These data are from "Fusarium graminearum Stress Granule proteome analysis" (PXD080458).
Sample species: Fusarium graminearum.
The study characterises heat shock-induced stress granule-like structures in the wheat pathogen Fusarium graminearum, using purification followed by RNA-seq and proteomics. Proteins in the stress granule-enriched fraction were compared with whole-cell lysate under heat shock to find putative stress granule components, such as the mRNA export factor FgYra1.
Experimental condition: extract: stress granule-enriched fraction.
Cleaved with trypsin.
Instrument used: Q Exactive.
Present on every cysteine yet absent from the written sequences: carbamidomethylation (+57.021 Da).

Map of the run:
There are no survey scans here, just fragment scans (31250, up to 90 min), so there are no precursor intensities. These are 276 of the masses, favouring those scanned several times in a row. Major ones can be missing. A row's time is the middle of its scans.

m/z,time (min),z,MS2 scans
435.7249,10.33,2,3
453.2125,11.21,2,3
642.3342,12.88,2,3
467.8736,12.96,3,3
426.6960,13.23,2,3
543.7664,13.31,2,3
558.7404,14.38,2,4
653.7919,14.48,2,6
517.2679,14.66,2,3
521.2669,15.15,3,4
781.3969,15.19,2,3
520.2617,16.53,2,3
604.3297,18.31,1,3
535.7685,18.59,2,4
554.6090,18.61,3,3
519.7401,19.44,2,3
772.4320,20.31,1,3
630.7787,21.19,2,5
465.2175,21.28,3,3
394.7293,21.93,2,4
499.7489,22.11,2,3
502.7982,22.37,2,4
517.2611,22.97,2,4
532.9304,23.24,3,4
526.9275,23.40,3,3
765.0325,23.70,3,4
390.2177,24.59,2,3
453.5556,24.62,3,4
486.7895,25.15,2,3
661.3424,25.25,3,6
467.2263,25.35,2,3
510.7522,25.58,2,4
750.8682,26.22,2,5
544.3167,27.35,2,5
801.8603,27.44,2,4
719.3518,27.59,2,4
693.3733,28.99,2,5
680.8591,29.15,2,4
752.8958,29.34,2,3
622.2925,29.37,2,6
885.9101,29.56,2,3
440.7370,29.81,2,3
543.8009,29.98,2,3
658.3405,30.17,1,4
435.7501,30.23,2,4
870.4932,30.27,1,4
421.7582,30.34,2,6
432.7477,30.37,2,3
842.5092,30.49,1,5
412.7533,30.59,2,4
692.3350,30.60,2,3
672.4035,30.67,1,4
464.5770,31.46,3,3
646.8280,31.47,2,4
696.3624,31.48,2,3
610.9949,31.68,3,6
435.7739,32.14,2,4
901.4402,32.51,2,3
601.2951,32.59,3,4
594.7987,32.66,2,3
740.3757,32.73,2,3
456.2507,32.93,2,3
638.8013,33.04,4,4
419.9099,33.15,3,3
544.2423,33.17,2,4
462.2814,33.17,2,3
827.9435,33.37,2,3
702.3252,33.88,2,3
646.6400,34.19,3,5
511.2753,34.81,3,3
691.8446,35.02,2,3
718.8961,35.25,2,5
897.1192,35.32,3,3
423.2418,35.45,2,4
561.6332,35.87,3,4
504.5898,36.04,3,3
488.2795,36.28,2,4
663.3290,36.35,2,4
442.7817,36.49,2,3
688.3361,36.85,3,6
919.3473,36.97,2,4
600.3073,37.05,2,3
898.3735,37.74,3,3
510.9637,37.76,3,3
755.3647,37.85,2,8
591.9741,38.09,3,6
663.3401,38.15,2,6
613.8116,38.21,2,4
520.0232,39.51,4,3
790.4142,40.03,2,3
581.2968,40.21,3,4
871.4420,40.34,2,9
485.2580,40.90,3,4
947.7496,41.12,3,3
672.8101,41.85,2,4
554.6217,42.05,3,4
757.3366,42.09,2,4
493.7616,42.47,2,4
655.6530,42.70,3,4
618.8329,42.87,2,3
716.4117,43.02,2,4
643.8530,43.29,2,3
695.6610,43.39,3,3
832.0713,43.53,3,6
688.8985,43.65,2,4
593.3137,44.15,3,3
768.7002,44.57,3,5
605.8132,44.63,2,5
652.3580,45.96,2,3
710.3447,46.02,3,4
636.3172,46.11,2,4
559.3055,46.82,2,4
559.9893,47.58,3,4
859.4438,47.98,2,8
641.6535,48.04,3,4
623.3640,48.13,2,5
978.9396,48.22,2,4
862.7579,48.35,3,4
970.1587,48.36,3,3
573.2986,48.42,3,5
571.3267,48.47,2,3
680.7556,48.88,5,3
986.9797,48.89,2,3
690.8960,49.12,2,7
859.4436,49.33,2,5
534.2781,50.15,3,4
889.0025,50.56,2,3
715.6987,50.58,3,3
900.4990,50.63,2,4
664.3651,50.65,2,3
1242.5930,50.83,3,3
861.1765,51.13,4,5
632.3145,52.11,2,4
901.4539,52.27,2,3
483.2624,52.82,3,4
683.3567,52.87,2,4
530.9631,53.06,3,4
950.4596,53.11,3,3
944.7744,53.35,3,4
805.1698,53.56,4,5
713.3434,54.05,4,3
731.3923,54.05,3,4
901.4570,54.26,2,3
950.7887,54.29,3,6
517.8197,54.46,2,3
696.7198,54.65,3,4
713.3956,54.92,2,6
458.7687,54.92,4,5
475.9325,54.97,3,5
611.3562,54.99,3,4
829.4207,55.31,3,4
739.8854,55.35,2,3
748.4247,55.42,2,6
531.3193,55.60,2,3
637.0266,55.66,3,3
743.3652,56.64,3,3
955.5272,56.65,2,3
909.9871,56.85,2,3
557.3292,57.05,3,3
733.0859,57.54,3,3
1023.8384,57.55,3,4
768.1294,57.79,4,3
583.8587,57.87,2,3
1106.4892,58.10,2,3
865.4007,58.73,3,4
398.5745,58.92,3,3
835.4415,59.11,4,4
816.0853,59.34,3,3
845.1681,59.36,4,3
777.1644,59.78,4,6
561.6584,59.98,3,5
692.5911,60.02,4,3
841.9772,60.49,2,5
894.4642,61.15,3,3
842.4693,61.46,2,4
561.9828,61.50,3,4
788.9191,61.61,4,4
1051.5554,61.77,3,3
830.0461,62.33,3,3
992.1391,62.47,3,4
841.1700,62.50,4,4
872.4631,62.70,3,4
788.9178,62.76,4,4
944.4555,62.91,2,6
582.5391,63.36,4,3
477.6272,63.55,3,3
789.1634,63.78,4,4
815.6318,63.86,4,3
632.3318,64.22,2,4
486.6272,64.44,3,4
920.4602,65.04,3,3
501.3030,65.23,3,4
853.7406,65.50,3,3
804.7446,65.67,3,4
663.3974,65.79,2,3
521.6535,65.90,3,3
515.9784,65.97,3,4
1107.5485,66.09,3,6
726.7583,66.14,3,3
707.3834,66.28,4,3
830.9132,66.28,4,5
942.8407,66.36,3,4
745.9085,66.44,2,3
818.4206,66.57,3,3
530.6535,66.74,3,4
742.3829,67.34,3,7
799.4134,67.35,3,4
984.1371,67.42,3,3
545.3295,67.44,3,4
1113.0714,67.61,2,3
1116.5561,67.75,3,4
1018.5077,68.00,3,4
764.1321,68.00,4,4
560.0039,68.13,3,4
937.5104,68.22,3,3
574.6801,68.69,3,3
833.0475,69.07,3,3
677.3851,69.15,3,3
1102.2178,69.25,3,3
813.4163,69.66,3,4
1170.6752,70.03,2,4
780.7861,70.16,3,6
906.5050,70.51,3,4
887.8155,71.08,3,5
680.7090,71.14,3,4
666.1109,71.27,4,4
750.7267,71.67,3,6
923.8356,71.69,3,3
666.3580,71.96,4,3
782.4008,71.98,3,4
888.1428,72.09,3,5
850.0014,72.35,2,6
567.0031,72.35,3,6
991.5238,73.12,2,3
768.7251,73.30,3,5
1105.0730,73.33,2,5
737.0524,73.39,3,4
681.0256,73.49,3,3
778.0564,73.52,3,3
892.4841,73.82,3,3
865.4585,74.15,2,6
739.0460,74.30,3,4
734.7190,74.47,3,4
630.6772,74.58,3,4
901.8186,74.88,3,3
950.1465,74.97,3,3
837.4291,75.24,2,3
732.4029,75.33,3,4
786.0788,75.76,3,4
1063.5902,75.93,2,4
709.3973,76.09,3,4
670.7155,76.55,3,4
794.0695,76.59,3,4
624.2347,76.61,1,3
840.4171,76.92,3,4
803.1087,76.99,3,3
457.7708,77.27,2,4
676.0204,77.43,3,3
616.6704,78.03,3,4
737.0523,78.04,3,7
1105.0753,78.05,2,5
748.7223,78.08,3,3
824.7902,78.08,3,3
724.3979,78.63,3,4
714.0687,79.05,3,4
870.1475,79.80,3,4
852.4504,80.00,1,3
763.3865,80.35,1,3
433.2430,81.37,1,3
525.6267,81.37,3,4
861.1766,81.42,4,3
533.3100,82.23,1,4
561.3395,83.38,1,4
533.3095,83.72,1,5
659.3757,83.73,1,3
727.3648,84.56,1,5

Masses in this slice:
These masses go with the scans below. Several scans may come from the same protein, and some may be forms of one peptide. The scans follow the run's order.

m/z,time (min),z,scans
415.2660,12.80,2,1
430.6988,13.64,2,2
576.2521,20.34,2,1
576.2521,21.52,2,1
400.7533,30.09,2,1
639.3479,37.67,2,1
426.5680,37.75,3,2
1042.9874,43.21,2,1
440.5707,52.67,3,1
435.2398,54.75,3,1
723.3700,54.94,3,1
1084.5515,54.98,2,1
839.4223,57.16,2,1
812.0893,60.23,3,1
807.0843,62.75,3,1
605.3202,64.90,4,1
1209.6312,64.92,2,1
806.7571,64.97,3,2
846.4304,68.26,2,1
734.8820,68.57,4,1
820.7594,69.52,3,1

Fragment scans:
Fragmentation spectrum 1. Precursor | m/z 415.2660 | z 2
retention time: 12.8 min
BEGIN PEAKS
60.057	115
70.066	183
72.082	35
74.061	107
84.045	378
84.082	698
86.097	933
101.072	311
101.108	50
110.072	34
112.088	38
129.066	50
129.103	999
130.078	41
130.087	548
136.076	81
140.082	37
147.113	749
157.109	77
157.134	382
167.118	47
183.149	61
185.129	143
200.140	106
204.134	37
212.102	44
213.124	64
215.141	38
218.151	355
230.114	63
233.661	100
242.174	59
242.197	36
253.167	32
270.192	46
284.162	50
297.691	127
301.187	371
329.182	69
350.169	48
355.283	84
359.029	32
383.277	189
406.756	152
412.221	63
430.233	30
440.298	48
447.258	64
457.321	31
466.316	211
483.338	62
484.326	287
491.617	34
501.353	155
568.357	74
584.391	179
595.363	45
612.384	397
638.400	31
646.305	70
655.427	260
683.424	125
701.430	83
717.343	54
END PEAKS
Ions assigned: y1-H2O at 129.103; imm L/I at 86.097; y1 at 147.113; imm K-NH3 at 84.082; y1-NH3 at 130.087; b5 at 612.384; imm Q-NH3 at 84.045; y2 at 218.151; imm Q at 101.072; b4 at 484.326; a6 at 655.427; b4-H2O at 466.316; b3 at 383.277; a5 at 584.391; p-NH3++ at 406.756; b5-H2O++ at 297.691; b6 at 683.424; imm T at 74.061; y2-H2O at 200.140; b4-H2O++ at 233.661; a3 at 355.283; y3-NH3 at 329.182; y4 at 447.258; int. TQ at 230.114; imm K at 101.108; b2 at 270.192; b5-NH3 at 595.363; int. TQ-H2O at 212.102; imm R-NH3 at 112.088; int. IT at 215.141; a2 at 242.197; b2-NH3 at 253.167; y4-NH3 at 430.233
Interpretation: RLITQAK
Estimated confidence: 0.99
Runners-up: -
Protein: Large ribosomal subunit protein uL18 C-terminal eukaryotes domain-containing protein (FUG_LOCUS178998, A0A2H3GVD0, Gibberella zeae)

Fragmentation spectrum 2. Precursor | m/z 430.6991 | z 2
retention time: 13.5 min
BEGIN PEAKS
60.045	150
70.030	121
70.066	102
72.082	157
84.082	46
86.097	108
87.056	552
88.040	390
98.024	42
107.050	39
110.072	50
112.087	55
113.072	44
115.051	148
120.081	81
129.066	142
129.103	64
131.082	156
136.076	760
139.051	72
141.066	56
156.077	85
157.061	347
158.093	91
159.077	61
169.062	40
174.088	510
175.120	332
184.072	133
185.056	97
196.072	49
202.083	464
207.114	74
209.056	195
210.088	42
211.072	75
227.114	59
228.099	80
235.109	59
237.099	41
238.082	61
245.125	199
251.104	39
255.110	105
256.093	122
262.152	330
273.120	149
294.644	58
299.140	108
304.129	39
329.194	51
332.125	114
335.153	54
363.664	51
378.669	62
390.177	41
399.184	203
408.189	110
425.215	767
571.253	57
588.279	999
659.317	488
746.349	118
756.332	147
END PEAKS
Ions assigned: y4 at 588.279; y3 at 425.215; imm Y at 136.076; a1 at 87.056; a2 at 174.088; y5 at 659.317; b2 at 202.083; y1 at 175.120; y2 at 262.152; a3 at 245.125; int. SA-CO at 131.082; imm S at 60.045; b3 at 273.120; b2-H2O at 184.072; b3-NH3 at 256.093; y6 at 746.349; y3-NH3 at 408.189; b3-H2O at 255.110; b2-NH3 at 185.056; y1-NH3 at 158.093; int. AY-CO at 207.114; int. SA at 159.077; int. AY at 235.109; y4++ at 294.644; y4-NH3 at 571.253; int. SA-H2O at 141.066; imm R-NH3 at 112.087; int. YS at 251.104
Interpretation: NSAYYSR
Estimated confidence: 0.99
Runners-up: -
Protein: Large ribosomal subunit protein uL18 C-terminal eukaryotes domain-containing protein (FUG_LOCUS178998, A0A2H3GVD0, Gibberella zeae)

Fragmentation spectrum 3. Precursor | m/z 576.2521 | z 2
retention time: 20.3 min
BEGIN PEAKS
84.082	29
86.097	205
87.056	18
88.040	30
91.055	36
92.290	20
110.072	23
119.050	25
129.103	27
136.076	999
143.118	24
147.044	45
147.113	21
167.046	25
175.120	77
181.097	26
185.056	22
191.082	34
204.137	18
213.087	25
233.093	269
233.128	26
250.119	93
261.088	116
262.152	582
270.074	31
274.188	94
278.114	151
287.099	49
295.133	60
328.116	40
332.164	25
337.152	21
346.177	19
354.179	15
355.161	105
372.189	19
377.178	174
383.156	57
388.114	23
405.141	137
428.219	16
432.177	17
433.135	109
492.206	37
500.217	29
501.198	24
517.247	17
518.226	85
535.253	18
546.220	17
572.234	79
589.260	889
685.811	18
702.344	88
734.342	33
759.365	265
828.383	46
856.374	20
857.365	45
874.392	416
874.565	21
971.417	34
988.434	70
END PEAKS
Ions assigned: imm Y at 136.076; y5 at 589.260; y2 at 262.152; y8 at 874.392; y7 at 759.365; imm L/I at 86.097; y3 at 377.178; b2 at 278.114; b2-NH3 at 261.088; b4-NH3 at 433.135; a2 at 250.119; y6 at 702.344; y5-NH3 at 572.234; y1 at 175.120; y9 at 988.434; y5++ at 295.133; int. NDG at 287.099; y8-NH3 at 857.365; int. PDD at 328.116; y4 at 492.206; y9-NH3 at 971.417; imm D at 88.040; int. PD at 213.087; y8-H2O at 856.374; imm N at 87.056; b5-NH3 at 546.220
Interpretation: YNDGIPDDSR
Estimated confidence: 0.99
Runners-up: -
Protein: NADP-dependent oxidoreductase domain-containing protein (MDCFG202_LOCUS307100, A0A9N8WSY3, Gibberella zeae)

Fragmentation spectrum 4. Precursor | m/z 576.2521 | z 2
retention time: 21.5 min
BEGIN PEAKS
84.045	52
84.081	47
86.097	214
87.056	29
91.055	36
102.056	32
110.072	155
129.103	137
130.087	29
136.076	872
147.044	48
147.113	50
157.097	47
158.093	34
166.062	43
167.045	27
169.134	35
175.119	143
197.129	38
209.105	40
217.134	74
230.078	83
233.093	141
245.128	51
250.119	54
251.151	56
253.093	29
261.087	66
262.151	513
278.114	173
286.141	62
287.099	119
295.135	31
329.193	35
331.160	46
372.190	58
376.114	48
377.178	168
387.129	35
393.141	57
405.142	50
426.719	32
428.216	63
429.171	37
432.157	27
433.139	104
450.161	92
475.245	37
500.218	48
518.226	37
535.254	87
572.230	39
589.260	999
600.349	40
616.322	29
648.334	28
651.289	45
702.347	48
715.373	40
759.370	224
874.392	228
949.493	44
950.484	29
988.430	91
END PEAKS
The same precursor as scan 3. Recurring here: scan 3's y2, y3, y5, y5++, y6, y7, y8 and y9.
Ions assigned: y5 at 589.260; imm Y at 136.076; y2 at 262.151; y8 at 874.392; y7 at 759.370; imm L/I at 86.097; b2 at 278.114; y3 at 377.178; y1 at 175.119; int. NDG at 287.099; b4-NH3 at 433.139; b4 at 450.161; y9 at 988.430; int. ND at 230.078; b2-NH3 at 261.087; int. DGI at 286.141; b3 at 393.141; a2 at 250.119; y2-NH3 at 245.128; b3-NH3 at 376.114; y6 at 702.347; y5-NH3 at 572.230; y1-NH3 at 158.093; y5++ at 295.135; imm N at 87.056; b4-H2O at 432.157
Interpretation: YNDGIPDDSR
Estimated confidence: 0.99
Runners-up: -
Protein: NADP-dependent oxidoreductase domain-containing protein (MDCFG202_LOCUS307100, A0A9N8WSY3, Gibberella zeae)

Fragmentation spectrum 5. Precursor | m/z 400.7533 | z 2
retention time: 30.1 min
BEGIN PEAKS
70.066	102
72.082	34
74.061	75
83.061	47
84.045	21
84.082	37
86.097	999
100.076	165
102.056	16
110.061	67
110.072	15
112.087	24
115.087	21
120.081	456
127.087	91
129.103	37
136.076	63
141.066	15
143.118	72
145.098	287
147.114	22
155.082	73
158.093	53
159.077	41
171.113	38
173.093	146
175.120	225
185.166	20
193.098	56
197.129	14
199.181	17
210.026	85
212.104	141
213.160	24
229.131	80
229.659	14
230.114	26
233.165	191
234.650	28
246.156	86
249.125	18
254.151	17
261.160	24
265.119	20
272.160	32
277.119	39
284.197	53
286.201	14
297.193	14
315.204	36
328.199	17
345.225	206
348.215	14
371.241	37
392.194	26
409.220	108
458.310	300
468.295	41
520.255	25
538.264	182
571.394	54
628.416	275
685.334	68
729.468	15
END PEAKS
Ions assigned: imm L/I at 86.097; y4 at 458.310; a2 at 145.098; y6 at 628.416; y1 at 175.120; y3 at 345.225; b2 at 173.093; b3-H2O at 212.104; y2 at 246.156; y2-NH3 at 229.131; imm T at 74.061; b2-H2O at 155.082; int. GL-CO at 143.118; y5 at 571.394; int. GLL at 284.197; y1-NH3 at 158.093; int. TG at 159.077; int. GL at 171.113; imm V at 72.082; int. TGL at 272.160; b3 at 230.114; imm R-NH3 at 112.087; int. LV at 213.160; int. LV-CO at 185.166; int. TGL-H2O at 254.151; y3-NH3 at 328.199; y7 at 729.468; int. TG-H2O at 141.066; y4++ at 229.659; y5++ at 286.201
Interpretation: ATGLLVAR
Estimated confidence: 0.99
Runners-up: -
Protein: Large ribosomal subunit protein uL18 C-terminal eukaryotes domain-containing protein (FUG_LOCUS178998, A0A2H3GVD0, Gibberella zeae)

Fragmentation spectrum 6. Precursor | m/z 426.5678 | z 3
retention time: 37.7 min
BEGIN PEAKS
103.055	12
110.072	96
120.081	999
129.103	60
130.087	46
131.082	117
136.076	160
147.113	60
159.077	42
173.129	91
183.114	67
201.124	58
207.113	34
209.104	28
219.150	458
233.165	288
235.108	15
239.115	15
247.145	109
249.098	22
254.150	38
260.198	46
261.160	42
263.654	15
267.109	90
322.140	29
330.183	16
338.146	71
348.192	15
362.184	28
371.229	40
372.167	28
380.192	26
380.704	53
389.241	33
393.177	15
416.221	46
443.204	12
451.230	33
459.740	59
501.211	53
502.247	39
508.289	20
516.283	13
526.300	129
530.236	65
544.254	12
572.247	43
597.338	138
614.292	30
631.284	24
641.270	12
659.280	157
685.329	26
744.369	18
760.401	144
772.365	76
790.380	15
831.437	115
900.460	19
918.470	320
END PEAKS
Ions assigned: imm F at 120.081; a2 at 219.150; y8 at 918.470; int. FI-CO at 233.165; imm Y at 136.076; y6 at 760.401; y5 at 597.338; y4 at 526.300; int. SA-CO at 131.082; y7 at 831.437; b2 at 247.145; imm H at 110.072; int. IS-CO at 173.129; int. HE at 267.109; int. AHE at 338.146; int. IS-H2O at 183.114; y1 at 147.113; y1-H2O at 129.103; y8++ at 459.740; int. IS at 201.124; y6++ at 380.704; int. YAHE at 501.211; y1-NH3 at 130.087; y7++ at 416.221; y2 at 260.198; int. FI at 261.160; int. SA at 159.077; y3-H2O at 371.229; int. AY-CO at 207.113; y3 at 389.241; y8-NH3++ at 451.230; int. SAY at 322.140; int. AH at 209.104; int. YAH at 372.167; int. HEL-H2O at 362.184; int. HEL at 380.192; int. HE-H2O at 249.098; y4-H2O at 508.289; y8-H2O at 900.460; int. FIS-H2O at 330.183; int. SAYA at 393.177; int. AY at 235.108; int. HE-CO at 239.115; y4++ at 263.654; int. FIS at 348.192; y9++ at 516.283; int. AYAH at 443.204
Interpretation: VFISAYAHELK
Estimated confidence: 0.99
Runners-up: -
Protein: Large ribosomal subunit protein uL18 C-terminal eukaryotes domain-containing protein (FUG_LOCUS178998, A0A2H3GVD0, Gibberella zeae)

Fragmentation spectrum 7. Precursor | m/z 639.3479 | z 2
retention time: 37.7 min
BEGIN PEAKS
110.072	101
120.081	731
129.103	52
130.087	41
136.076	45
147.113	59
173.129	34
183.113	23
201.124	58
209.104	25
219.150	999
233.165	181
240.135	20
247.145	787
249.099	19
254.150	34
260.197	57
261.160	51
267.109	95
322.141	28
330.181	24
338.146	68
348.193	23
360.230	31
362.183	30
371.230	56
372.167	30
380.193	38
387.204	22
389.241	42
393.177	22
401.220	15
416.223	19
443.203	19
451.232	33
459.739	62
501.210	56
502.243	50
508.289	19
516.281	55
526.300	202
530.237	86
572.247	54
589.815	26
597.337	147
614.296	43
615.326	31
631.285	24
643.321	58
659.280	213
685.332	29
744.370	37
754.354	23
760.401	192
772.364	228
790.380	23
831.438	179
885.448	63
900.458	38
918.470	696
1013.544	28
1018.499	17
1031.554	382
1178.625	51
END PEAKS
Same neutral mass as scan 6, at another charge and at about the same time. Recurring here: that scan's y4, y5, y6, y7, y7++, y8, y8++ and y9++.
Ions assigned: a2 at 219.150; b2 at 247.145; imm F at 120.081; y8 at 918.470; y9 at 1031.554; y4 at 526.300; y6 at 760.401; int. FI-CO at 233.165; y7 at 831.438; y5 at 597.337; imm H at 110.072; int. HE at 267.109; int. AHE at 338.146; y8++ at 459.739; y1 at 147.113; int. IS at 201.124; y2 at 260.197; y3-H2O at 371.230; int. YAHE at 501.210; y9++ at 516.281; y1-H2O at 129.103; int. FI at 261.160; y10 at 1178.625; imm Y at 136.076; y3 at 389.241; y1-NH3 at 130.087; y8-H2O at 900.458; int. HEL at 380.193; int. IS-CO at 173.129; int. AHEL at 451.232; b3 at 360.230; int. YAH at 372.167; int. HEL-H2O at 362.183; y9-H2O at 1013.544; int. SAY at 322.141; y10++ at 589.815; int. AH at 209.104; int. FIS-H2O at 330.181; int. IS-H2O at 183.113; int. FIS at 348.193; int. SAYA at 393.177; int. AYAH at 443.203; int. HE-H2O at 249.099; y7++ at 416.223; y4-H2O at 508.289; b9 at 1018.499
Interpretation: VFISAYAHELK
Estimated confidence: 0.99
Runners-up: -
Protein: Large ribosomal subunit protein uL18 C-terminal eukaryotes domain-containing protein (FUG_LOCUS178998, A0A2H3GVD0, Gibberella zeae)

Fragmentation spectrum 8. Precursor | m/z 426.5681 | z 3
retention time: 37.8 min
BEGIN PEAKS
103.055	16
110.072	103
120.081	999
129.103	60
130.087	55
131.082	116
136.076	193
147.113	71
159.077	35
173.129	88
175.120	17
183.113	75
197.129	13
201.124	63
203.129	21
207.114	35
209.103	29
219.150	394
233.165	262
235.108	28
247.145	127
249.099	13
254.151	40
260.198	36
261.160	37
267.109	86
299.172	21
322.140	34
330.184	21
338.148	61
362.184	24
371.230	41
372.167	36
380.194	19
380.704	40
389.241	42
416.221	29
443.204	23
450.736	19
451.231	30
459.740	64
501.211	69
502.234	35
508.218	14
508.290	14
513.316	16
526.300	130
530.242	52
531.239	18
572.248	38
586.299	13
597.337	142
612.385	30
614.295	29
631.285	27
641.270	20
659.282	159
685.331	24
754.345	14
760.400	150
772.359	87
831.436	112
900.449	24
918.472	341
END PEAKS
The same precursor as scan 6 and at about the same time. Recurring here: scan 6's y4, y5, y6, y6++, y7, y7++, y8 and y8++.
Ions assigned: imm F at 120.081; a2 at 219.150; y8 at 918.472; int. FI-CO at 233.165; imm Y at 136.076; y6 at 760.400; y5 at 597.337; y4 at 526.300; b2 at 247.145; int. SA-CO at 131.082; y7 at 831.436; imm H at 110.072; int. IS-CO at 173.129; int. HE at 267.109; int. IS-H2O at 183.113; y1 at 147.113; int. YAHE at 501.211; y8++ at 459.740; int. IS at 201.124; int. AHE at 338.148; y1-H2O at 129.103; y1-NH3 at 130.087; y3 at 389.241; y3-H2O at 371.230; y6++ at 380.704; int. FI at 261.160; y2 at 260.198; int. YAH at 372.167; int. SA at 159.077; int. AY-CO at 207.114; int. SAY at 322.140; int. AHEL at 451.231; y7++ at 416.221; int. AH at 209.103; int. AY at 235.108; int. HEL-H2O at 362.184; int. AYAH at 443.204; y5++ at 299.172; int. HEL at 380.194; y8-H2O++ at 450.736; y4-H2O at 508.290; int. HE-H2O at 249.099
Interpretation: VFISAYAHELK
Estimated confidence: 0.99
Runners-up: -
Protein: Large ribosomal subunit protein uL18 C-terminal eukaryotes domain-containing protein (FUG_LOCUS178998, A0A2H3GVD0, Gibberella zeae)

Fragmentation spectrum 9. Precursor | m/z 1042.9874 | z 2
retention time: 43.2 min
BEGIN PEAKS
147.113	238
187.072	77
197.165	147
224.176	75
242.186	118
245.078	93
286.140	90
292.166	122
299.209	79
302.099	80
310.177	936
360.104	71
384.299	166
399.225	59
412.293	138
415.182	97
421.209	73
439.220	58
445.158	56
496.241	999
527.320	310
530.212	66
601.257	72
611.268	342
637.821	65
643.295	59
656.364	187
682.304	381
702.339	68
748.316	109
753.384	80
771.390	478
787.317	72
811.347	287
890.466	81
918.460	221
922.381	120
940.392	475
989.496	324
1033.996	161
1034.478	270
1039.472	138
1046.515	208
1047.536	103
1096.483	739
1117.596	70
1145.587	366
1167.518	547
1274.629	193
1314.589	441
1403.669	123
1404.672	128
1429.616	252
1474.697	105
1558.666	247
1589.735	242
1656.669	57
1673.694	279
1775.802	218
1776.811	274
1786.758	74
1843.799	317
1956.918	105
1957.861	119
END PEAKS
Ions assigned: y4 at 496.241; y2 at 310.177; y10 at 1096.483; y11 at 1167.518; b7 at 771.390; y8 at 940.392; y12 at 1314.589; y6 at 682.304; b11 at 1145.587; y5 at 611.268; b9 at 989.496; y17 at 1843.799; b5 at 527.320; y7 at 811.347; y15 at 1673.694; b17 iso1 at 1776.811; p-NH3++ at 1034.478; y13 at 1429.616; y14 at 1558.666; b15 at 1589.735; y1 at 147.113; b8 at 918.460; b17 at 1775.802; b10 at 1046.515; b12 at 1274.629; b6 at 656.364; a4 at 384.299; b4 at 412.293; b13 iso1 at 1404.672; b13 at 1403.669; y2-H2O at 292.166; b2 at 242.186; b14 at 1474.697; int. GLDE at 415.182; int. DE at 245.078; int. GLD at 286.140; a8 at 890.466; b7-H2O at 753.384; int. DGE at 302.099; b3 at 299.209; int. AD at 187.072; b2-H2O at 224.176; y16 at 1786.758; y3-H2O at 421.209; int. DED at 360.104; a11 at 1117.596; b13++ at 702.339; b12++ at 637.821; int. LGLD at 399.225; y3 at 439.220; y15-NH3 at 1656.669; int. EEAD at 445.158
Interpretation: KLGLDEDFAGVEEADGEYK
Estimated confidence: 0.99
Runners-up: -
Protein: Large ribosomal subunit protein uL18 C-terminal eukaryotes domain-containing protein (FUG_LOCUS178998, A0A2H3GVD0, Gibberella zeae)

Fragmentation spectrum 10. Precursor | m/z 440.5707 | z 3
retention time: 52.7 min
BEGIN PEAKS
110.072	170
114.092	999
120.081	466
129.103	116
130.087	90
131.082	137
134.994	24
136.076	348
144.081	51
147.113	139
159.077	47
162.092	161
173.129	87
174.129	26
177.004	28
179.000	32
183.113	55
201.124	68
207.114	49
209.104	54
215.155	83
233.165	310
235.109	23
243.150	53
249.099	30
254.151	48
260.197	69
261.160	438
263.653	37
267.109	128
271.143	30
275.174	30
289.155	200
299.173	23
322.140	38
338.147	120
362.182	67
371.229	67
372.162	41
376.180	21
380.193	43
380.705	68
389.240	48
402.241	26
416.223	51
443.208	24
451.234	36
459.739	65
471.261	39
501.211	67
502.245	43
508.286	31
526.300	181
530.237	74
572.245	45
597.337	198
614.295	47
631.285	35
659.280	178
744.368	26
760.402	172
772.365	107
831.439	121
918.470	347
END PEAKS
Against scan 8, this peptide measures about 42.01 Da heavier. Shared peaks include scan 8's y5, y5++, y6, y6++, y7, y7++, y8 and y8++. Shifted by that mass: that scan's b2 to 289.155.
Ions assigned: a1 at 114.092; imm F at 120.081; a2 at 261.160; imm Y at 136.076; y8 at 918.470; b2 at 289.155; y5 at 597.337; y4 at 526.300; y6 at 760.402; imm H at 110.072; y1 at 147.113; int. SA-CO at 131.082; int. HE at 267.109; y7 at 831.439; int. AHE at 338.147; y1-H2O at 129.103; y1-NH3 at 130.087; int. IS-CO at 173.129; y2 at 260.197; int. IS at 201.124; y6++ at 380.705; int. YAHE at 501.211; int. HEL-H2O at 362.182; y3-H2O at 371.229; y8++ at 459.739; int. IS-H2O at 183.113; int. AH at 209.104; y7++ at 416.223; int. AY-CO at 207.114; y3 at 389.240; int. SA at 159.077; int. HEL at 380.193; b4-H2O at 471.261; int. SAY at 322.140; y4++ at 263.653; int. AHEL at 451.234; y4-H2O at 508.286; b2-H2O at 271.143; int. HE-H2O at 249.099; b3 at 402.241; int. AYAH at 443.208; y5++ at 299.173; int. AY at 235.109
Interpretation: (ac)-VFISAYAHELK
Estimated confidence: 0.85
Runners-up: -
Protein: Large ribosomal subunit protein uL18 C-terminal eukaryotes domain-containing protein (FUG_LOCUS178998, A0A2H3GVD0, Gibberella zeae)

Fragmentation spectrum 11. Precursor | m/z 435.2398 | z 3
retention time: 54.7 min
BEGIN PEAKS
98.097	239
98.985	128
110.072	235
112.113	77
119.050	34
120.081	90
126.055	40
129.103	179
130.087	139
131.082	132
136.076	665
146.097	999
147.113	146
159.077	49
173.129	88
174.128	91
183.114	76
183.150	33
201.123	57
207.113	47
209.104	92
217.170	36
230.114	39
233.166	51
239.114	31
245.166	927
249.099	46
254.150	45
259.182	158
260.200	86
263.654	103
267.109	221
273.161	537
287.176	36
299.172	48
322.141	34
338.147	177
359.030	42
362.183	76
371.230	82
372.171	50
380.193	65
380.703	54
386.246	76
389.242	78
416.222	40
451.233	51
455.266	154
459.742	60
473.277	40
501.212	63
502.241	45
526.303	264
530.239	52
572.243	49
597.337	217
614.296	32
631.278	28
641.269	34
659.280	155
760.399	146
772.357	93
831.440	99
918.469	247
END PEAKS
Relative to scan 8, the neutral mass is about 26.02 Da heavier. Recurring here: scan 8's y5, y5++, y6, y6++, y7, y7++, y8 and y8++. Shifted by that mass: scan 8's b2 to 273.161.
Ions assigned: a2 at 245.166; imm Y at 136.076; b2 at 273.161; y4 at 526.303; y8 at 918.469; a1 at 98.097; imm H at 110.072; int. HE at 267.109; y5 at 597.337; y1-H2O at 129.103; int. AHE at 338.147; b4-H2O at 455.266; y6 at 760.399; y1 at 147.113; y1-NH3 at 130.087; int. SA-CO at 131.082; y4++ at 263.654; y7 at 831.440; int. AH at 209.104; imm F at 120.081; int. IS-CO at 173.129; y2 at 260.200; y3-H2O at 371.230; y3 at 389.242; int. HEL-H2O at 362.183; b3 at 386.246; int. IS-H2O at 183.114; int. HEL at 380.193; int. YAHE at 501.212; y8++ at 459.742; int. IS at 201.123; y6++ at 380.703; int. AHEL at 451.233; int. YAH at 372.171; int. SA at 159.077; y5++ at 299.172; int. HE-H2O at 249.099; y7++ at 416.222; b4 at 473.277; int. SAY at 322.141; int. HE-CO at 239.114
Interpretation: (+26)-VFISAYAHELK
Estimated confidence: 0.85
Runners-up: -
Protein: Large ribosomal subunit protein uL18 C-terminal eukaryotes domain-containing protein (FUG_LOCUS178998, A0A2H3GVD0, Gibberella zeae)

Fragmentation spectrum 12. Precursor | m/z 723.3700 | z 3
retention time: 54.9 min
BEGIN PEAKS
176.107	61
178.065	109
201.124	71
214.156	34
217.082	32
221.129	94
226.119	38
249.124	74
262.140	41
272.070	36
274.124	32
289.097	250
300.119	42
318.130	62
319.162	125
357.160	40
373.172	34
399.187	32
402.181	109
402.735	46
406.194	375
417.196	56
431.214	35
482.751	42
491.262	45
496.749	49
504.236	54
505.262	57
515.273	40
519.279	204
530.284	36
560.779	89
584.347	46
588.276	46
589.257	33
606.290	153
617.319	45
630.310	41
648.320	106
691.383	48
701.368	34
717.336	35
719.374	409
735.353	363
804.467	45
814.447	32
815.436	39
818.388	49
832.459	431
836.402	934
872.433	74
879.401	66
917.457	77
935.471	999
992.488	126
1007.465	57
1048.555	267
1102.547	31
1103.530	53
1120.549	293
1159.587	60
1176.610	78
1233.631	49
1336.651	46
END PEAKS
Ions assigned: y9 at 935.471; y8 at 836.402; b7 at 832.459; b6 at 719.374; y4 at 406.194; y7 at 735.353; b9 at 1120.549; y10 at 1048.555; int. CQ at 289.097; y5 at 519.279; b5 at 606.290; b8 at 992.488; y3 at 319.162; int. ICQ at 402.181; y6 at 648.320; a2 at 221.129; b9++ at 560.779; y11 at 1176.610; y9-H2O at 917.457; b2 at 249.124; int. VT at 201.124; int. TSE at 318.130; y11-NH3 at 1159.587; int. VTSE at 417.196; b9-NH3 at 1103.530; y8-H2O at 818.388; b10 at 1233.631; b8++ at 496.749; a6 at 691.383; y12 at 1336.651; b5-H2O at 588.276; a7 at 804.467; b10++ at 617.319; b4 at 491.262; int. TSE-H2O at 300.119; y2 at 262.140; y6-H2O at 630.310; b7-NH3 at 815.436; int. TSEI at 431.214; y7-H2O at 717.336; int. ISGD at 373.172; b6-H2O at 701.368; b5-NH3 at 589.257; b7-H2O at 814.447; int. SE at 217.082; int. IC at 274.124; b9-H2O at 1102.547
Interpretation: FTNKDIICQIVTSEISGDK
Estimated confidence: 0.99
Runners-up: -
Protein: Large ribosomal subunit protein uL18 C-terminal eukaryotes domain-containing protein (FUG_LOCUS178998, A0A2H3GVD0, Gibberella zeae)

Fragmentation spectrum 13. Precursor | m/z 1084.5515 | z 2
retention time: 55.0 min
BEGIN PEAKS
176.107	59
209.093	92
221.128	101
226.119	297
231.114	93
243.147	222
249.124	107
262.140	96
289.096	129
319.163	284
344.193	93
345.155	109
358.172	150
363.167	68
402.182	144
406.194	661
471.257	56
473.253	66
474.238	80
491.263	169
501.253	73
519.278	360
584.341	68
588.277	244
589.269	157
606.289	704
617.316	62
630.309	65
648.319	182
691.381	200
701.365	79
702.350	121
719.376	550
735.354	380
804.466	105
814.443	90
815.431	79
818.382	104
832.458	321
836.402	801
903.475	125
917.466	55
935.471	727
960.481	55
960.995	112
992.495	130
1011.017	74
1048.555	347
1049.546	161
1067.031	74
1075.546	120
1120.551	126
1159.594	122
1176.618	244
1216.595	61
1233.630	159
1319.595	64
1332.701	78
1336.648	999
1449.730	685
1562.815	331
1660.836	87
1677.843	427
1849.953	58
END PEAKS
The same neutral mass as scan 12, in a different charge state and at about the same time. The peaks in common include that scan's y5, y6, y7, y8, y9, y10, y11 and y12.
Ions assigned: y12 at 1336.648; y8 at 836.402; y9 at 935.471; b5 at 606.289; y13 at 1449.730; y4 at 406.194; b6 at 719.376; y15 at 1677.843; y7 at 735.354; y5 at 519.278; y10 at 1048.555; y14 at 1562.815; b7 at 832.458; y3 at 319.163; y11 at 1176.618; b5-H2O at 588.277; int. NK at 243.147; a6 at 691.381; y6 at 648.319; b4 at 491.263; b10 at 1233.630; b5-NH3 at 589.269; int. NKD at 358.172; int. ICQ at 402.182; b8 at 992.495; int. CQ at 289.096; b9 at 1120.551; y16++ at 903.475; y11-NH3 at 1159.594; b6-NH3 at 702.350; p-H2O++ at 1075.546; b3-H2O at 345.155; b2 at 249.124; a7 at 804.466; y8-H2O at 818.382; a2 at 221.128; y2 at 262.140; int. TNK at 344.193; b2-H2O at 231.114; b7-H2O at 814.443; b4-NH3 at 474.238; b7-NH3 at 815.431; b6-H2O at 701.365; b11 at 1332.701; y18++ at 1011.017; int. CQIV at 501.253; b3 at 363.167; b4-H2O at 473.253; y6-H2O at 630.309; b10++ at 617.316; b10-NH3 at 1216.595; b16 at 1849.953; int. NKDI at 471.257; y9-H2O at 917.466
Interpretation: FTNKDIICQIVTSEISGDK
Estimated confidence: 0.99
Runners-up: -
Protein: Large ribosomal subunit protein uL18 C-terminal eukaryotes domain-containing protein (FUG_LOCUS178998, A0A2H3GVD0, Gibberella zeae)

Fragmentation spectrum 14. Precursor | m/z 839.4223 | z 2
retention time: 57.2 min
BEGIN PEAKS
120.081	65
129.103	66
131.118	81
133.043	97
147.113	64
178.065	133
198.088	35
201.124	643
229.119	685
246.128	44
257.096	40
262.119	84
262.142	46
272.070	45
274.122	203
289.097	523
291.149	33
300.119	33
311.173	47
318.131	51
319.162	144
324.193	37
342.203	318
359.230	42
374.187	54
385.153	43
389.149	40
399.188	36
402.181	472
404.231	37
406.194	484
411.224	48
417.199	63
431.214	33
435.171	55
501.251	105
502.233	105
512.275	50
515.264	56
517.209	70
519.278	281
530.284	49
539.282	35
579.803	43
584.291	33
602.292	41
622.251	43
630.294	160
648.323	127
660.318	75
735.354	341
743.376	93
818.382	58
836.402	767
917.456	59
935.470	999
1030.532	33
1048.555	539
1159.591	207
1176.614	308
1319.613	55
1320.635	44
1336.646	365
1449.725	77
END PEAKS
Against scan 12, this peptide measures about 490.26 Da lighter. Recurring here: scan 12's y5, y6, y7, y8, y9, y10, y11 and y12. Shifted by that mass: that scan's b6 to 229.119 (b2 here), b7 to 342.203 (b3 here), b8 to 502.233 (b4 here), b9 to 630.294 (b5 here), b10 to 743.376 (b6 here).
Ions assigned: y9 at 935.470; y8 at 836.402; b2 at 229.119; a2 at 201.124; y10 at 1048.555; int. CQ at 289.097; y4 at 406.194; int. ICQ at 402.181; y12 at 1336.646; y7 at 735.354; b3 at 342.203; y11 at 1176.614; y5 at 519.278; y11-NH3 at 1159.591; int. IC at 274.122; b5 at 630.294; y3 at 319.162; y6 at 648.323; int. CQIV at 501.251; b4 at 502.233; imm C(cam) at 133.043; b6 at 743.376; y13 at 1449.725; y12-NH3++ at 660.318; y1-H2O at 129.103; y1 at 147.113; int. VTSE at 417.199; y9-H2O at 917.456; int. IICQ at 515.264; y12-NH3 at 1319.613; int. TSE at 318.131; y2 at 262.142; int. IC-CO at 246.128; y11-H2O++ at 579.803; b3-H2O at 324.193; b9 at 1030.532; int. TSEI at 431.214; int. TSE-H2O at 300.119
Interpretation: DIICQIVTSEISGDK
Estimated confidence: 0.99
Runners-up: -
Protein: Large ribosomal subunit protein uL18 C-terminal eukaryotes domain-containing protein (FUG_LOCUS178998, A0A2H3GVD0, Gibberella zeae)

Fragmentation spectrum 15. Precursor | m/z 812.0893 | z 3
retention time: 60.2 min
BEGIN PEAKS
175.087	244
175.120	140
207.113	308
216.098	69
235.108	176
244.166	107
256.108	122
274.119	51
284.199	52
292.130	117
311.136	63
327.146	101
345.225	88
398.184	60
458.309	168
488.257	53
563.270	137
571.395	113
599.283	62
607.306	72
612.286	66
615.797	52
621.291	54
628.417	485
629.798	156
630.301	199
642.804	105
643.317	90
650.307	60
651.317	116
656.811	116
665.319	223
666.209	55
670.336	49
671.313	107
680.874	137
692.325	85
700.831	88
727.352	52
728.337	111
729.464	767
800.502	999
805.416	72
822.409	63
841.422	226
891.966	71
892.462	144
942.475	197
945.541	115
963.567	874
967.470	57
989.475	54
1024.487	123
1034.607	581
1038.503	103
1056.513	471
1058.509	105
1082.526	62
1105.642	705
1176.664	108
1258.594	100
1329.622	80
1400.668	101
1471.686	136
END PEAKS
Compared with scan 5, the neutral mass is about 1633.75 Da heavier. Shared peaks include scan 5's y1, y3, y4, y5, y6 and y7.
Ions assigned: y8 at 800.502; y9 at 963.567; y7 at 729.464; y11 at 1105.642; y10 at 1034.607; y6 at 628.417; b10 at 1056.513; a2 at 207.113; b8 at 841.422; b12++ at 665.319; b11++ iso1 at 630.301; b9 at 942.475; b2 at 235.108; y4 at 458.309; b11++ at 629.798; y1 at 175.120; y13-H2O++ at 680.874; b14 at 1471.686; b3 at 292.130; b12-NH3++ at 656.811; y5 at 571.395; b7 at 728.337; y12 at 1176.664; b6 at 671.313; b10-H2O at 1038.503; b13 at 1400.668; b11 at 1258.594; a6 at 643.317; y3 at 345.225; b13++ at 700.831; b13-NH3++ at 692.325; b12 at 1329.622; int. TN at 216.098; b11-NH3++ at 621.291; int. GLL at 284.199; b14-H2O++ at 727.352; b3-H2O at 274.119
Interpretation: AYGIEHGLTNW(ox)AAAYATGLLVAR
Estimated confidence: 0.90
Runners-up: -
Protein: Large ribosomal subunit protein uL18 C-terminal eukaryotes domain-containing protein (FUG_LOCUS178998, A0A2H3GVD0, Gibberella zeae)

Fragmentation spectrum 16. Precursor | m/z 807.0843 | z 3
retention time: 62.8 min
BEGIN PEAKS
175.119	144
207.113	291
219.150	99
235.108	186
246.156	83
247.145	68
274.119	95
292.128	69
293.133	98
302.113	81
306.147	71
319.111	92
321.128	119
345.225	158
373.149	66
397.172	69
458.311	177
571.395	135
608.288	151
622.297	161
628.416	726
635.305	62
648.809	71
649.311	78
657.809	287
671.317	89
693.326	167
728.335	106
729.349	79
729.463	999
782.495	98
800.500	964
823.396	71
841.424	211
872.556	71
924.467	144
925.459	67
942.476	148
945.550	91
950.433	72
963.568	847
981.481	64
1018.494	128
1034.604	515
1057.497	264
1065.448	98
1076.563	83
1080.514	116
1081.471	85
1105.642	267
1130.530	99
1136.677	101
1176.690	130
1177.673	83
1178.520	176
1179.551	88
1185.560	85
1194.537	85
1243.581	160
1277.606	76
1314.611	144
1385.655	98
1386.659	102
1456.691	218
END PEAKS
Compared with scan 15, the neutral mass is about 15.01 Da lighter. Shared peaks include scan 15's y5, y6, y7, y8, y9, y10, y11 and y12. Shifted by that mass, divided by the ion's charge: scan 15's b11 to 1243.581, b11++ to 622.297, b12 to 1314.611, b12++ to 657.809, b13 to 1385.655.
Ions assigned: y7 at 729.463; y8 at 800.500; y9 at 963.568; y6 at 628.416; y10 at 1034.604; a2 at 207.113; b12++ at 657.809; y11 at 1105.642; b10 at 1057.497; b14 at 1456.691; b8 at 841.424; b2 at 235.108; y4 at 458.311; b13++ at 693.326; b11++ at 622.297; b11 at 1243.581; y3 at 345.225; b9 at 942.476; y1 at 175.119; b12 at 1314.611; b9-H2O at 924.467; y5 at 571.395; y12 at 1176.690; b7 at 728.335; b13 iso1 at 1386.659; b13 at 1385.655; y8-H2O at 782.495; b3-H2O at 274.119; y9-H2O at 945.550; b6 at 671.317; y2 at 246.156; int. N(deam)W at 302.113; b12-H2O++ iso1 at 649.311; b12-H2O++ at 648.809; int. AAY at 306.147; b3 at 292.128; int. N(deam)WA at 373.149; b19++ at 981.481
Interpretation: AYGIEHGLTN(deam)WAAAYATGLLVAR
Estimated confidence: 0.99
Runners-up: -
Protein: Large ribosomal subunit protein uL18 C-terminal eukaryotes domain-containing protein (FUG_LOCUS178998, A0A2H3GVD0, Gibberella zeae)

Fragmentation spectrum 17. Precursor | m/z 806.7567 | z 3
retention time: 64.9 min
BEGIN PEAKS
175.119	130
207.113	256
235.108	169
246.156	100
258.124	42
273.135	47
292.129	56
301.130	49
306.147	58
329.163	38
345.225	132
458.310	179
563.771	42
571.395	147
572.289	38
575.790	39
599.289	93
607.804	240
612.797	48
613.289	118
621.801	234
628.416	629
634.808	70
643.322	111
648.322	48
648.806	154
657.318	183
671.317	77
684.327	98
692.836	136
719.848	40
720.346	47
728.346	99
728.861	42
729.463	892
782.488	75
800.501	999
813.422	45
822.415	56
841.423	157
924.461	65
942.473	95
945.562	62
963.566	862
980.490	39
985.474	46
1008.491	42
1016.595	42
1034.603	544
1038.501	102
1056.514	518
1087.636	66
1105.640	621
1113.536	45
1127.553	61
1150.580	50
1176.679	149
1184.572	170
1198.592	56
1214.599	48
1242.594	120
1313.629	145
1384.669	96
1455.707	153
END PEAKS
Relative to scan 16, this peptide measures about 0.98 Da lighter. The peaks in common include scan 16's y5, y6, y7, y8, y9, y10, y11 and y12. Moved by the same mass, divided by the ion's charge: scan 16's b10 to 1056.514, b11 to 1242.594, b11++ to 621.801, b12 to 1313.629, b12++ to 657.318.
Ions assigned: y8 at 800.501; y7 at 729.463; y9 at 963.566; y6 at 628.416; y11 at 1105.640; y10 at 1034.603; b10 at 1056.514; a2 at 207.113; b11++ at 621.801; b12++ at 657.318; y4 at 458.310; b2 at 235.108; b8 at 841.423; b12-NH3++ at 648.806; b14 at 1455.707; y12 at 1176.679; y5 at 571.395; b12 at 1313.629; b13++ at 692.836; y3 at 345.225; y1 at 175.119; b11 at 1242.594; b11-NH3++ at 613.289; a6 at 643.322; b10-H2O at 1038.501; y2 at 246.156; b13-NH3++ at 684.327; b13 at 1384.669; b9 at 942.473; b6 at 671.317; y8-H2O at 782.488; y11-H2O at 1087.636; b9-H2O at 924.461; y9-H2O at 945.562; int. AAY at 306.147; b3 at 292.129; int. NW at 301.130; b11-H2O++ at 612.797; a11 at 1214.599; int. NW-CO at 273.135; b14-NH3++ iso1 at 720.346; a8 at 813.422; int. WA at 258.124; y10-H2O at 1016.595; b14-NH3++ at 719.848; int. WAA at 329.163
Interpretation: AYGIEHGLTNWAAAYATGLLVAR
Estimated confidence: 0.99
Runners-up: -
Protein: Large ribosomal subunit protein uL18 C-terminal eukaryotes domain-containing protein (FUG_LOCUS178998, A0A2H3GVD0, Gibberella zeae)

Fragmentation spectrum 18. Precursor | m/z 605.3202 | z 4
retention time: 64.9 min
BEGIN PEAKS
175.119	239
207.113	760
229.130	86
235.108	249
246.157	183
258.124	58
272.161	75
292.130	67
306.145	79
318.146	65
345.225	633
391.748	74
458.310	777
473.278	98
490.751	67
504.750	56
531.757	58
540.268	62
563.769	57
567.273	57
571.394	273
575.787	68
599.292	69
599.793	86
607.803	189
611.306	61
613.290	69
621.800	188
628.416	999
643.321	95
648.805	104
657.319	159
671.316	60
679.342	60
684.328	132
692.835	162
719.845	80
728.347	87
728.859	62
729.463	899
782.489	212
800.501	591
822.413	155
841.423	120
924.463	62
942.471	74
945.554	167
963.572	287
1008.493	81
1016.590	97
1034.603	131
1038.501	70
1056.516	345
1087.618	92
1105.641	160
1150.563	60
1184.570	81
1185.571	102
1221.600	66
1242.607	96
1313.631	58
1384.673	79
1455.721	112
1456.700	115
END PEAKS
The same neutral mass as scan 17, at another charge and at about the same time. Shared peaks include that scan's y4, y5, y6, y7, y8, y9, y10 and y11.
Ions assigned: y6 at 628.416; y7 at 729.463; y4 at 458.310; a2 at 207.113; y3 at 345.225; y8 at 800.501; b10 at 1056.516; y9 at 963.572; y5 at 571.394; b2 at 235.108; y1 at 175.119; y8-H2O at 782.489; b11++ at 621.800; y2 at 246.157; y9-H2O at 945.554; b13++ at 692.835; y11 at 1105.641; b12++ at 657.319; b13-NH3++ at 684.328; y10 at 1034.603; b8 at 841.423; b12-NH3++ at 648.805; y9-H2O++ at 473.278; y10-H2O at 1016.590; a6 at 643.321; y2-NH3 at 229.130; b14-NH3++ at 719.845; int. AAY at 306.145; b13 at 1384.673; int. GLT at 272.161; b9 at 942.471; y8-H2O++ at 391.748; b10-H2O at 1038.501; b11-NH3++ at 613.290; b3 at 292.130; b9-H2O at 924.463; b6 at 671.316; b12 at 1313.631; int. WA at 258.124
Interpretation: AYGIEHGLTNWAAAYATGLLVAR
Estimated confidence: 0.99
Runners-up: -
Protein: Large ribosomal subunit protein uL18 C-terminal eukaryotes domain-containing protein (FUG_LOCUS178998, A0A2H3GVD0, Gibberella zeae)

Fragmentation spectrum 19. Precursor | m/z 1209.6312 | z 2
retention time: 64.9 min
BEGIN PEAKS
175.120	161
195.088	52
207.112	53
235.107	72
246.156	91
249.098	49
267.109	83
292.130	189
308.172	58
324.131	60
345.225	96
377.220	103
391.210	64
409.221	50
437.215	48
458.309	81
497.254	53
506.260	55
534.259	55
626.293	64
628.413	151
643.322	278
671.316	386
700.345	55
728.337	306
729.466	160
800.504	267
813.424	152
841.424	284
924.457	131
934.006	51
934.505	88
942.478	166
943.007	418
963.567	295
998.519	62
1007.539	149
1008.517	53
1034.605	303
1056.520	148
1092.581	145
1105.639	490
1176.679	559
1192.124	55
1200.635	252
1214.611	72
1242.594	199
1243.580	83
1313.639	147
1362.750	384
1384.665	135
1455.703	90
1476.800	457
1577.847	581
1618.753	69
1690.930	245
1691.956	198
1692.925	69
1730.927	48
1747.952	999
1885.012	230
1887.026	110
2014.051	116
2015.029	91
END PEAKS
The same neutral mass as scan 17, in a different charge state and at about the same time. Recurring here: that scan's y4, y6, y7, y8, y9, y10, y11 and y12.
Ions assigned: y17 at 1747.952; y15 at 1577.847; y12 at 1176.679; y11 at 1105.639; y14 at 1476.800; y18++ at 943.007; b6 at 671.316; y13 at 1362.750; b7 at 728.337; y10 at 1034.605; y9 at 963.567; b8 at 841.424; a6 at 643.322; y8 at 800.504; p-H2O++ at 1200.635; y16 at 1690.930; y18 at 1885.012; b11 at 1242.594; b3 at 292.130; b9 at 942.478; y1 at 175.120; y7 at 729.466; a8 at 813.424; y6 at 628.413; y19++ at 1007.539; b10 at 1056.520; b12 at 1313.639; y21++ at 1092.581; b13 at 1384.665; y19 at 2014.051; y3 at 345.225; y2 at 246.156; b14 at 1455.703; y18-NH3++ at 934.505; int. EH at 267.109; y4 at 458.309; b2 at 235.107; b15 at 1618.753; y19-H2O++ at 998.519; int. EHG at 324.131; int. HGL at 308.172; b5 at 534.259; a5 at 506.260; a7 at 700.345; a2 at 207.112; int. HG at 195.088; y18-H2O++ at 934.006; int. HGLT at 409.221; int. EH-H2O at 249.098; int. GIEH at 437.215; y17-NH3 at 1730.927
Interpretation: AYGIEHGLTNWAAAYATGLLVAR
Estimated confidence: 0.99
Runners-up: -
Protein: Large ribosomal subunit protein uL18 C-terminal eukaryotes domain-containing protein (FUG_LOCUS178998, A0A2H3GVD0, Gibberella zeae)

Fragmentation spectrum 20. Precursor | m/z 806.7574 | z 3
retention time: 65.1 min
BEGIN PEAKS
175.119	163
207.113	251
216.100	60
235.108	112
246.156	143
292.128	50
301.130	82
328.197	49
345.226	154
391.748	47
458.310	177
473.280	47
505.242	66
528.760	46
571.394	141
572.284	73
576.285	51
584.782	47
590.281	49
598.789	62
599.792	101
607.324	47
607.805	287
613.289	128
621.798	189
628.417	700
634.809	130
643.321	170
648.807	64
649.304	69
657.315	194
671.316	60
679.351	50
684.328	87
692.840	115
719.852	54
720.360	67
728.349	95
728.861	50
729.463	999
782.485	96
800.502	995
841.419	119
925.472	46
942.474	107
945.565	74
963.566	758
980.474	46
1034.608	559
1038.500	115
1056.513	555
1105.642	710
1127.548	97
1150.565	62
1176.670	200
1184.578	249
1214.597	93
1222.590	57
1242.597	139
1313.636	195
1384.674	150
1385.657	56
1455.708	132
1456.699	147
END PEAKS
The same neutral mass as scan 18, at another charge and at about the same time. Recurring here: that scan's y4, y5, y6, y7, y8, y9, y10 and y11.
Ions assigned: y7 at 729.463; y8 at 800.502; y9 at 963.566; y11 at 1105.642; y6 at 628.417; y10 at 1034.608; b10 at 1056.513; a2 at 207.113; y12 at 1176.670; b12 at 1313.636; b12++ at 657.315; b11++ at 621.798; y4 at 458.310; a6 at 643.321; y1 at 175.119; y3 at 345.226; b13 at 1384.674; b14 iso1 at 1456.699; y2 at 246.156; y5 at 571.394; b11 at 1242.597; b14 at 1455.708; b11-NH3++ at 613.289; b8 at 841.419; b13++ at 692.840; b10-H2O at 1038.500; b2 at 235.108; b9 at 942.474; y8-H2O at 782.485; b7 at 728.349; a11 at 1214.597; b13-NH3++ at 684.328; int. NW at 301.130; y9-H2O at 945.565; b12-NH3++ iso1 at 649.304; b14-NH3++ iso1 at 720.360; b12-NH3++ at 648.807; int. TN at 216.100; b6 at 671.316; b14-NH3++ at 719.852; b3 at 292.128; y3-NH3 at 328.197; y8-H2O++ at 391.748; y9-H2O++ at 473.280; b10++ at 528.760
Interpretation: AYGIEHGLTNWAAAYATGLLVAR
Estimated confidence: 0.99
Runners-up: -
Protein: Large ribosomal subunit protein uL18 C-terminal eukaryotes domain-containing protein (FUG_LOCUS178998, A0A2H3GVD0, Gibberella zeae)

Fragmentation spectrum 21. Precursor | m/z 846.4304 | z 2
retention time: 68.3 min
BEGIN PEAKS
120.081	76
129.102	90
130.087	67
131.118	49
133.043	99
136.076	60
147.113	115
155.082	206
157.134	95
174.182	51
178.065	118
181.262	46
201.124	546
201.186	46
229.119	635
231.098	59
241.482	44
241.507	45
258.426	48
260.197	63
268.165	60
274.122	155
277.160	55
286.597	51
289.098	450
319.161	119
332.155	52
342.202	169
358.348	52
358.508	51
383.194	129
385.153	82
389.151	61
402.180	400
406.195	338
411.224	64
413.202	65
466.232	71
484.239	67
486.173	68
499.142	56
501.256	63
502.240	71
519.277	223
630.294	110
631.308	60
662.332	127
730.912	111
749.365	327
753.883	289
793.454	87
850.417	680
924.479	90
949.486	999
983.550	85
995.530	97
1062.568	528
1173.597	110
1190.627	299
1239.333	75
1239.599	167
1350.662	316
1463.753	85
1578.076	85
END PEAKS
Compared with scan 14, this peptide measures about 14.02 Da heavier. The peaks in common include that scan's b2, b3, b4, b5, y1, y3, y4 and y5. Shifted by that mass: that scan's y6 to 662.332, y7 to 749.365, y8 to 850.417, y9 to 949.486, y10 to 1062.568.
Ions assigned: y9 at 949.486; y8 at 850.417; b2 at 229.119; a2 at 201.124; y10 at 1062.568; int. CQ at 289.098; int. ICQ at 402.180; y4 at 406.195; y7 at 749.365; y12 at 1350.662; y11 at 1190.627; y5 at 519.277; b3 at 342.202; int. IC at 274.122; y6 at 662.332; y3 at 319.161; y1 at 147.113; b5 at 630.294; b10 at 1173.597; imm C(cam) at 133.043; y1-H2O at 129.102; y13 at 1463.753; b4 at 502.240; y1-NH3 at 130.087; int. SE(me) at 231.098
Interpretation: DIICQIVTSE(me)ISGDK
Estimated confidence: 0.90
Runners-up: -
Protein: Large ribosomal subunit protein uL18 C-terminal eukaryotes domain-containing protein (FUG_LOCUS178998, A0A2H3GVD0, Gibberella zeae)

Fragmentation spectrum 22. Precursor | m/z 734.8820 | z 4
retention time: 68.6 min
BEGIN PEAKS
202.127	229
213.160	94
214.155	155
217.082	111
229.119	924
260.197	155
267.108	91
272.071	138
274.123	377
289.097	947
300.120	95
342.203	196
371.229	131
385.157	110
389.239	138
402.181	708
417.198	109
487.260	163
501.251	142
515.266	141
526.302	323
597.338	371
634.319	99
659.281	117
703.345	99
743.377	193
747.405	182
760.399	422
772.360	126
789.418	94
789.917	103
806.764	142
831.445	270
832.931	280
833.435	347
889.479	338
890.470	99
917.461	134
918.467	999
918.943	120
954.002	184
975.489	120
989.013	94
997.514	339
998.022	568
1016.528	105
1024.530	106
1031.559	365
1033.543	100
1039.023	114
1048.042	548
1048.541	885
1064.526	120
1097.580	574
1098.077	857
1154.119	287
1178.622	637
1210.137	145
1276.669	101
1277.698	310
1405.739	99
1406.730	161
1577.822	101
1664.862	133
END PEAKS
Relative to scan 14, the neutral mass is about 1258.67 Da heavier. The peaks in common include scan 14's b2, b3 and b6. Shifted by that mass: that scan's y3 to 1577.822 (y14 here), y4 to 1664.862 (y15 here).
Ions assigned: y8 at 918.467; int. CQ at 289.097; b2 at 229.119; y19++ iso1 at 1048.541; y20++ iso1 at 1098.077; int. ICQ at 402.181; y10 at 1178.622; y20++ at 1097.580; y18++ iso1 at 998.022; y19++ at 1048.042; y6 at 760.399; int. IC at 274.123; y5 at 597.338; y9 at 1031.559; y15++ iso1 at 833.435; y18++ at 997.514; y16++ at 889.479; y4 at 526.302; y11 at 1277.698; y21++ at 1154.119; y15++ at 832.931; y7 at 831.445; b3 at 342.203; b6 at 743.377; y17++ at 954.002; y2 at 260.197; int. CQIV at 501.251; int. IICQ at 515.266; y3 at 389.239; y15 at 1664.862; y3-H2O at 371.229; y19-H2O++ at 1039.023; int. SE at 217.082; int. VTSE at 417.198; y14++ iso1 at 789.917; y14 at 1577.822; int. IV at 213.160; y14++ at 789.418; y18-NH3++ at 989.013; int. HE at 267.108
Interpretation: DIICQIVTSEISGDKVFISAYAHELK
Estimated confidence: 0.99
Runners-up: -
Protein: Large ribosomal subunit protein uL18 C-terminal eukaryotes domain-containing protein (FUG_LOCUS178998, A0A2H3GVD0, Gibberella zeae)

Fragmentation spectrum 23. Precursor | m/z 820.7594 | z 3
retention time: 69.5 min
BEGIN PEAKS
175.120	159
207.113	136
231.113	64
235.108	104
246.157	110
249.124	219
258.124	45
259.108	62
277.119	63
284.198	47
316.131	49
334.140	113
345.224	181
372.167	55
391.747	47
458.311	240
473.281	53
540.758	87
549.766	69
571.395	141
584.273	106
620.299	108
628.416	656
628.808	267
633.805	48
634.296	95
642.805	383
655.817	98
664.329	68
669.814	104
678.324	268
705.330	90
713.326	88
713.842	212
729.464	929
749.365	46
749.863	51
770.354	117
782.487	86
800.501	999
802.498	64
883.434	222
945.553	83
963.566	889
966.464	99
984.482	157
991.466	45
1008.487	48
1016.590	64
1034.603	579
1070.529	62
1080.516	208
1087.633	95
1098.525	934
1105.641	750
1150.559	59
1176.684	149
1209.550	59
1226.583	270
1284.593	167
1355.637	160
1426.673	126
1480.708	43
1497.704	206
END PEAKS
Ions assigned: none
Interpretation: unknown

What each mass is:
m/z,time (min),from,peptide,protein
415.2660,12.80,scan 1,RLITQAK,Large ribosomal subunit protein uL18 C-terminal eukaryotes domain-containing protein (A0A2H3GVD0)
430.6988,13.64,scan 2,NSAYYSR,Large ribosomal subunit protein uL18 C-terminal eukaryotes domain-containing protein (A0A2H3GVD0)
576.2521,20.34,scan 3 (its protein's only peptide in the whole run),YNDGIPDDSR,NADP-dependent oxidoreductase domain-containing protein (A0A9N8WSY3) (rests on one peptide)
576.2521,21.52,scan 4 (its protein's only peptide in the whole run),YNDGIPDDSR,NADP-dependent oxidoreductase domain-containing protein (A0A9N8WSY3) (rests on one peptide)
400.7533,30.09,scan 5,ATGLLVAR,Large ribosomal subunit protein uL18 C-terminal eukaryotes domain-containing protein (A0A2H3GVD0)
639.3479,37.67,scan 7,VFISAYAHELK,Large ribosomal subunit protein uL18 C-terminal eukaryotes domain-containing protein (A0A2H3GVD0)
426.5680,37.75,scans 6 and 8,VFISAYAHELK,Large ribosomal subunit protein uL18 C-terminal eukaryotes domain-containing protein (A0A2H3GVD0)
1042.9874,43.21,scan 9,KLGLDEDFAGVEEADGEYK,Large ribosomal subunit protein uL18 C-terminal eukaryotes domain-containing protein (A0A2H3GVD0)
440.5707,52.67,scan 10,(ac)-VFISAYAHELK,Large ribosomal subunit protein uL18 C-terminal eukaryotes domain-containing protein (A0A2H3GVD0)
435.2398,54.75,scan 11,(+26)-VFISAYAHELK,Large ribosomal subunit protein uL18 C-terminal eukaryotes domain-containing protein (A0A2H3GVD0)
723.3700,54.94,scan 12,FTNKDIICQIVTSEISGDK,Large ribosomal subunit protein uL18 C-terminal eukaryotes domain-containing protein (A0A2H3GVD0)
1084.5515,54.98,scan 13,FTNKDIICQIVTSEISGDK,Large ribosomal subunit protein uL18 C-terminal eukaryotes domain-containing protein (A0A2H3GVD0)
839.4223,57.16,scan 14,DIICQIVTSEISGDK,Large ribosomal subunit protein uL18 C-terminal eukaryotes domain-containing protein (A0A2H3GVD0)
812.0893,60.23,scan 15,AYGIEHGLTNW(ox)AAAYATGLLVAR,Large ribosomal subunit protein uL18 C-terminal eukaryotes domain-containing protein (A0A2H3GVD0)
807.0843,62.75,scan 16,AYGIEHGLTN(deam)WAAAYATGLLVAR,Large ribosomal subunit protein uL18 C-terminal eukaryotes domain-containing protein (A0A2H3GVD0)
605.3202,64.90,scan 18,AYGIEHGLTNWAAAYATGLLVAR,Large ribosomal subunit protein uL18 C-terminal eukaryotes domain-containing protein (A0A2H3GVD0)
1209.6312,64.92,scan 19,AYGIEHGLTNWAAAYATGLLVAR,Large ribosomal subunit protein uL18 C-terminal eukaryotes domain-containing protein (A0A2H3GVD0)
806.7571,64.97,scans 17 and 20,AYGIEHGLTNWAAAYATGLLVAR,Large ribosomal subunit protein uL18 C-terminal eukaryotes domain-containing protein (A0A2H3GVD0)
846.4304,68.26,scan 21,DIICQIVTSE(me)ISGDK,Large ribosomal subunit protein uL18 C-terminal eukaryotes domain-containing protein (A0A2H3GVD0)
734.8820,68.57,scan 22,DIICQIVTSEISGDKVFISAYAHELK,Large ribosomal subunit protein uL18 C-terminal eukaryotes domain-containing protein (A0A2H3GVD0)
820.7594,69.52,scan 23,not assigned,-

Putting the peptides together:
- Scans 1, 2, 5, 6, 7, 8, 9, 10, 11, 12, 13, 14, 15, 16, 17, 18, 19, 20, 21 and 22: 9 peptides of Large ribosomal subunit protein uL18 C-terminal eukaryotes domain-containing protein (FUG_LOCUS178998, A0A2H3GVD0, Gibberella zeae). These scans cover residues 8-14, 34-40, 54-106 and 111-129 of its 301 residues.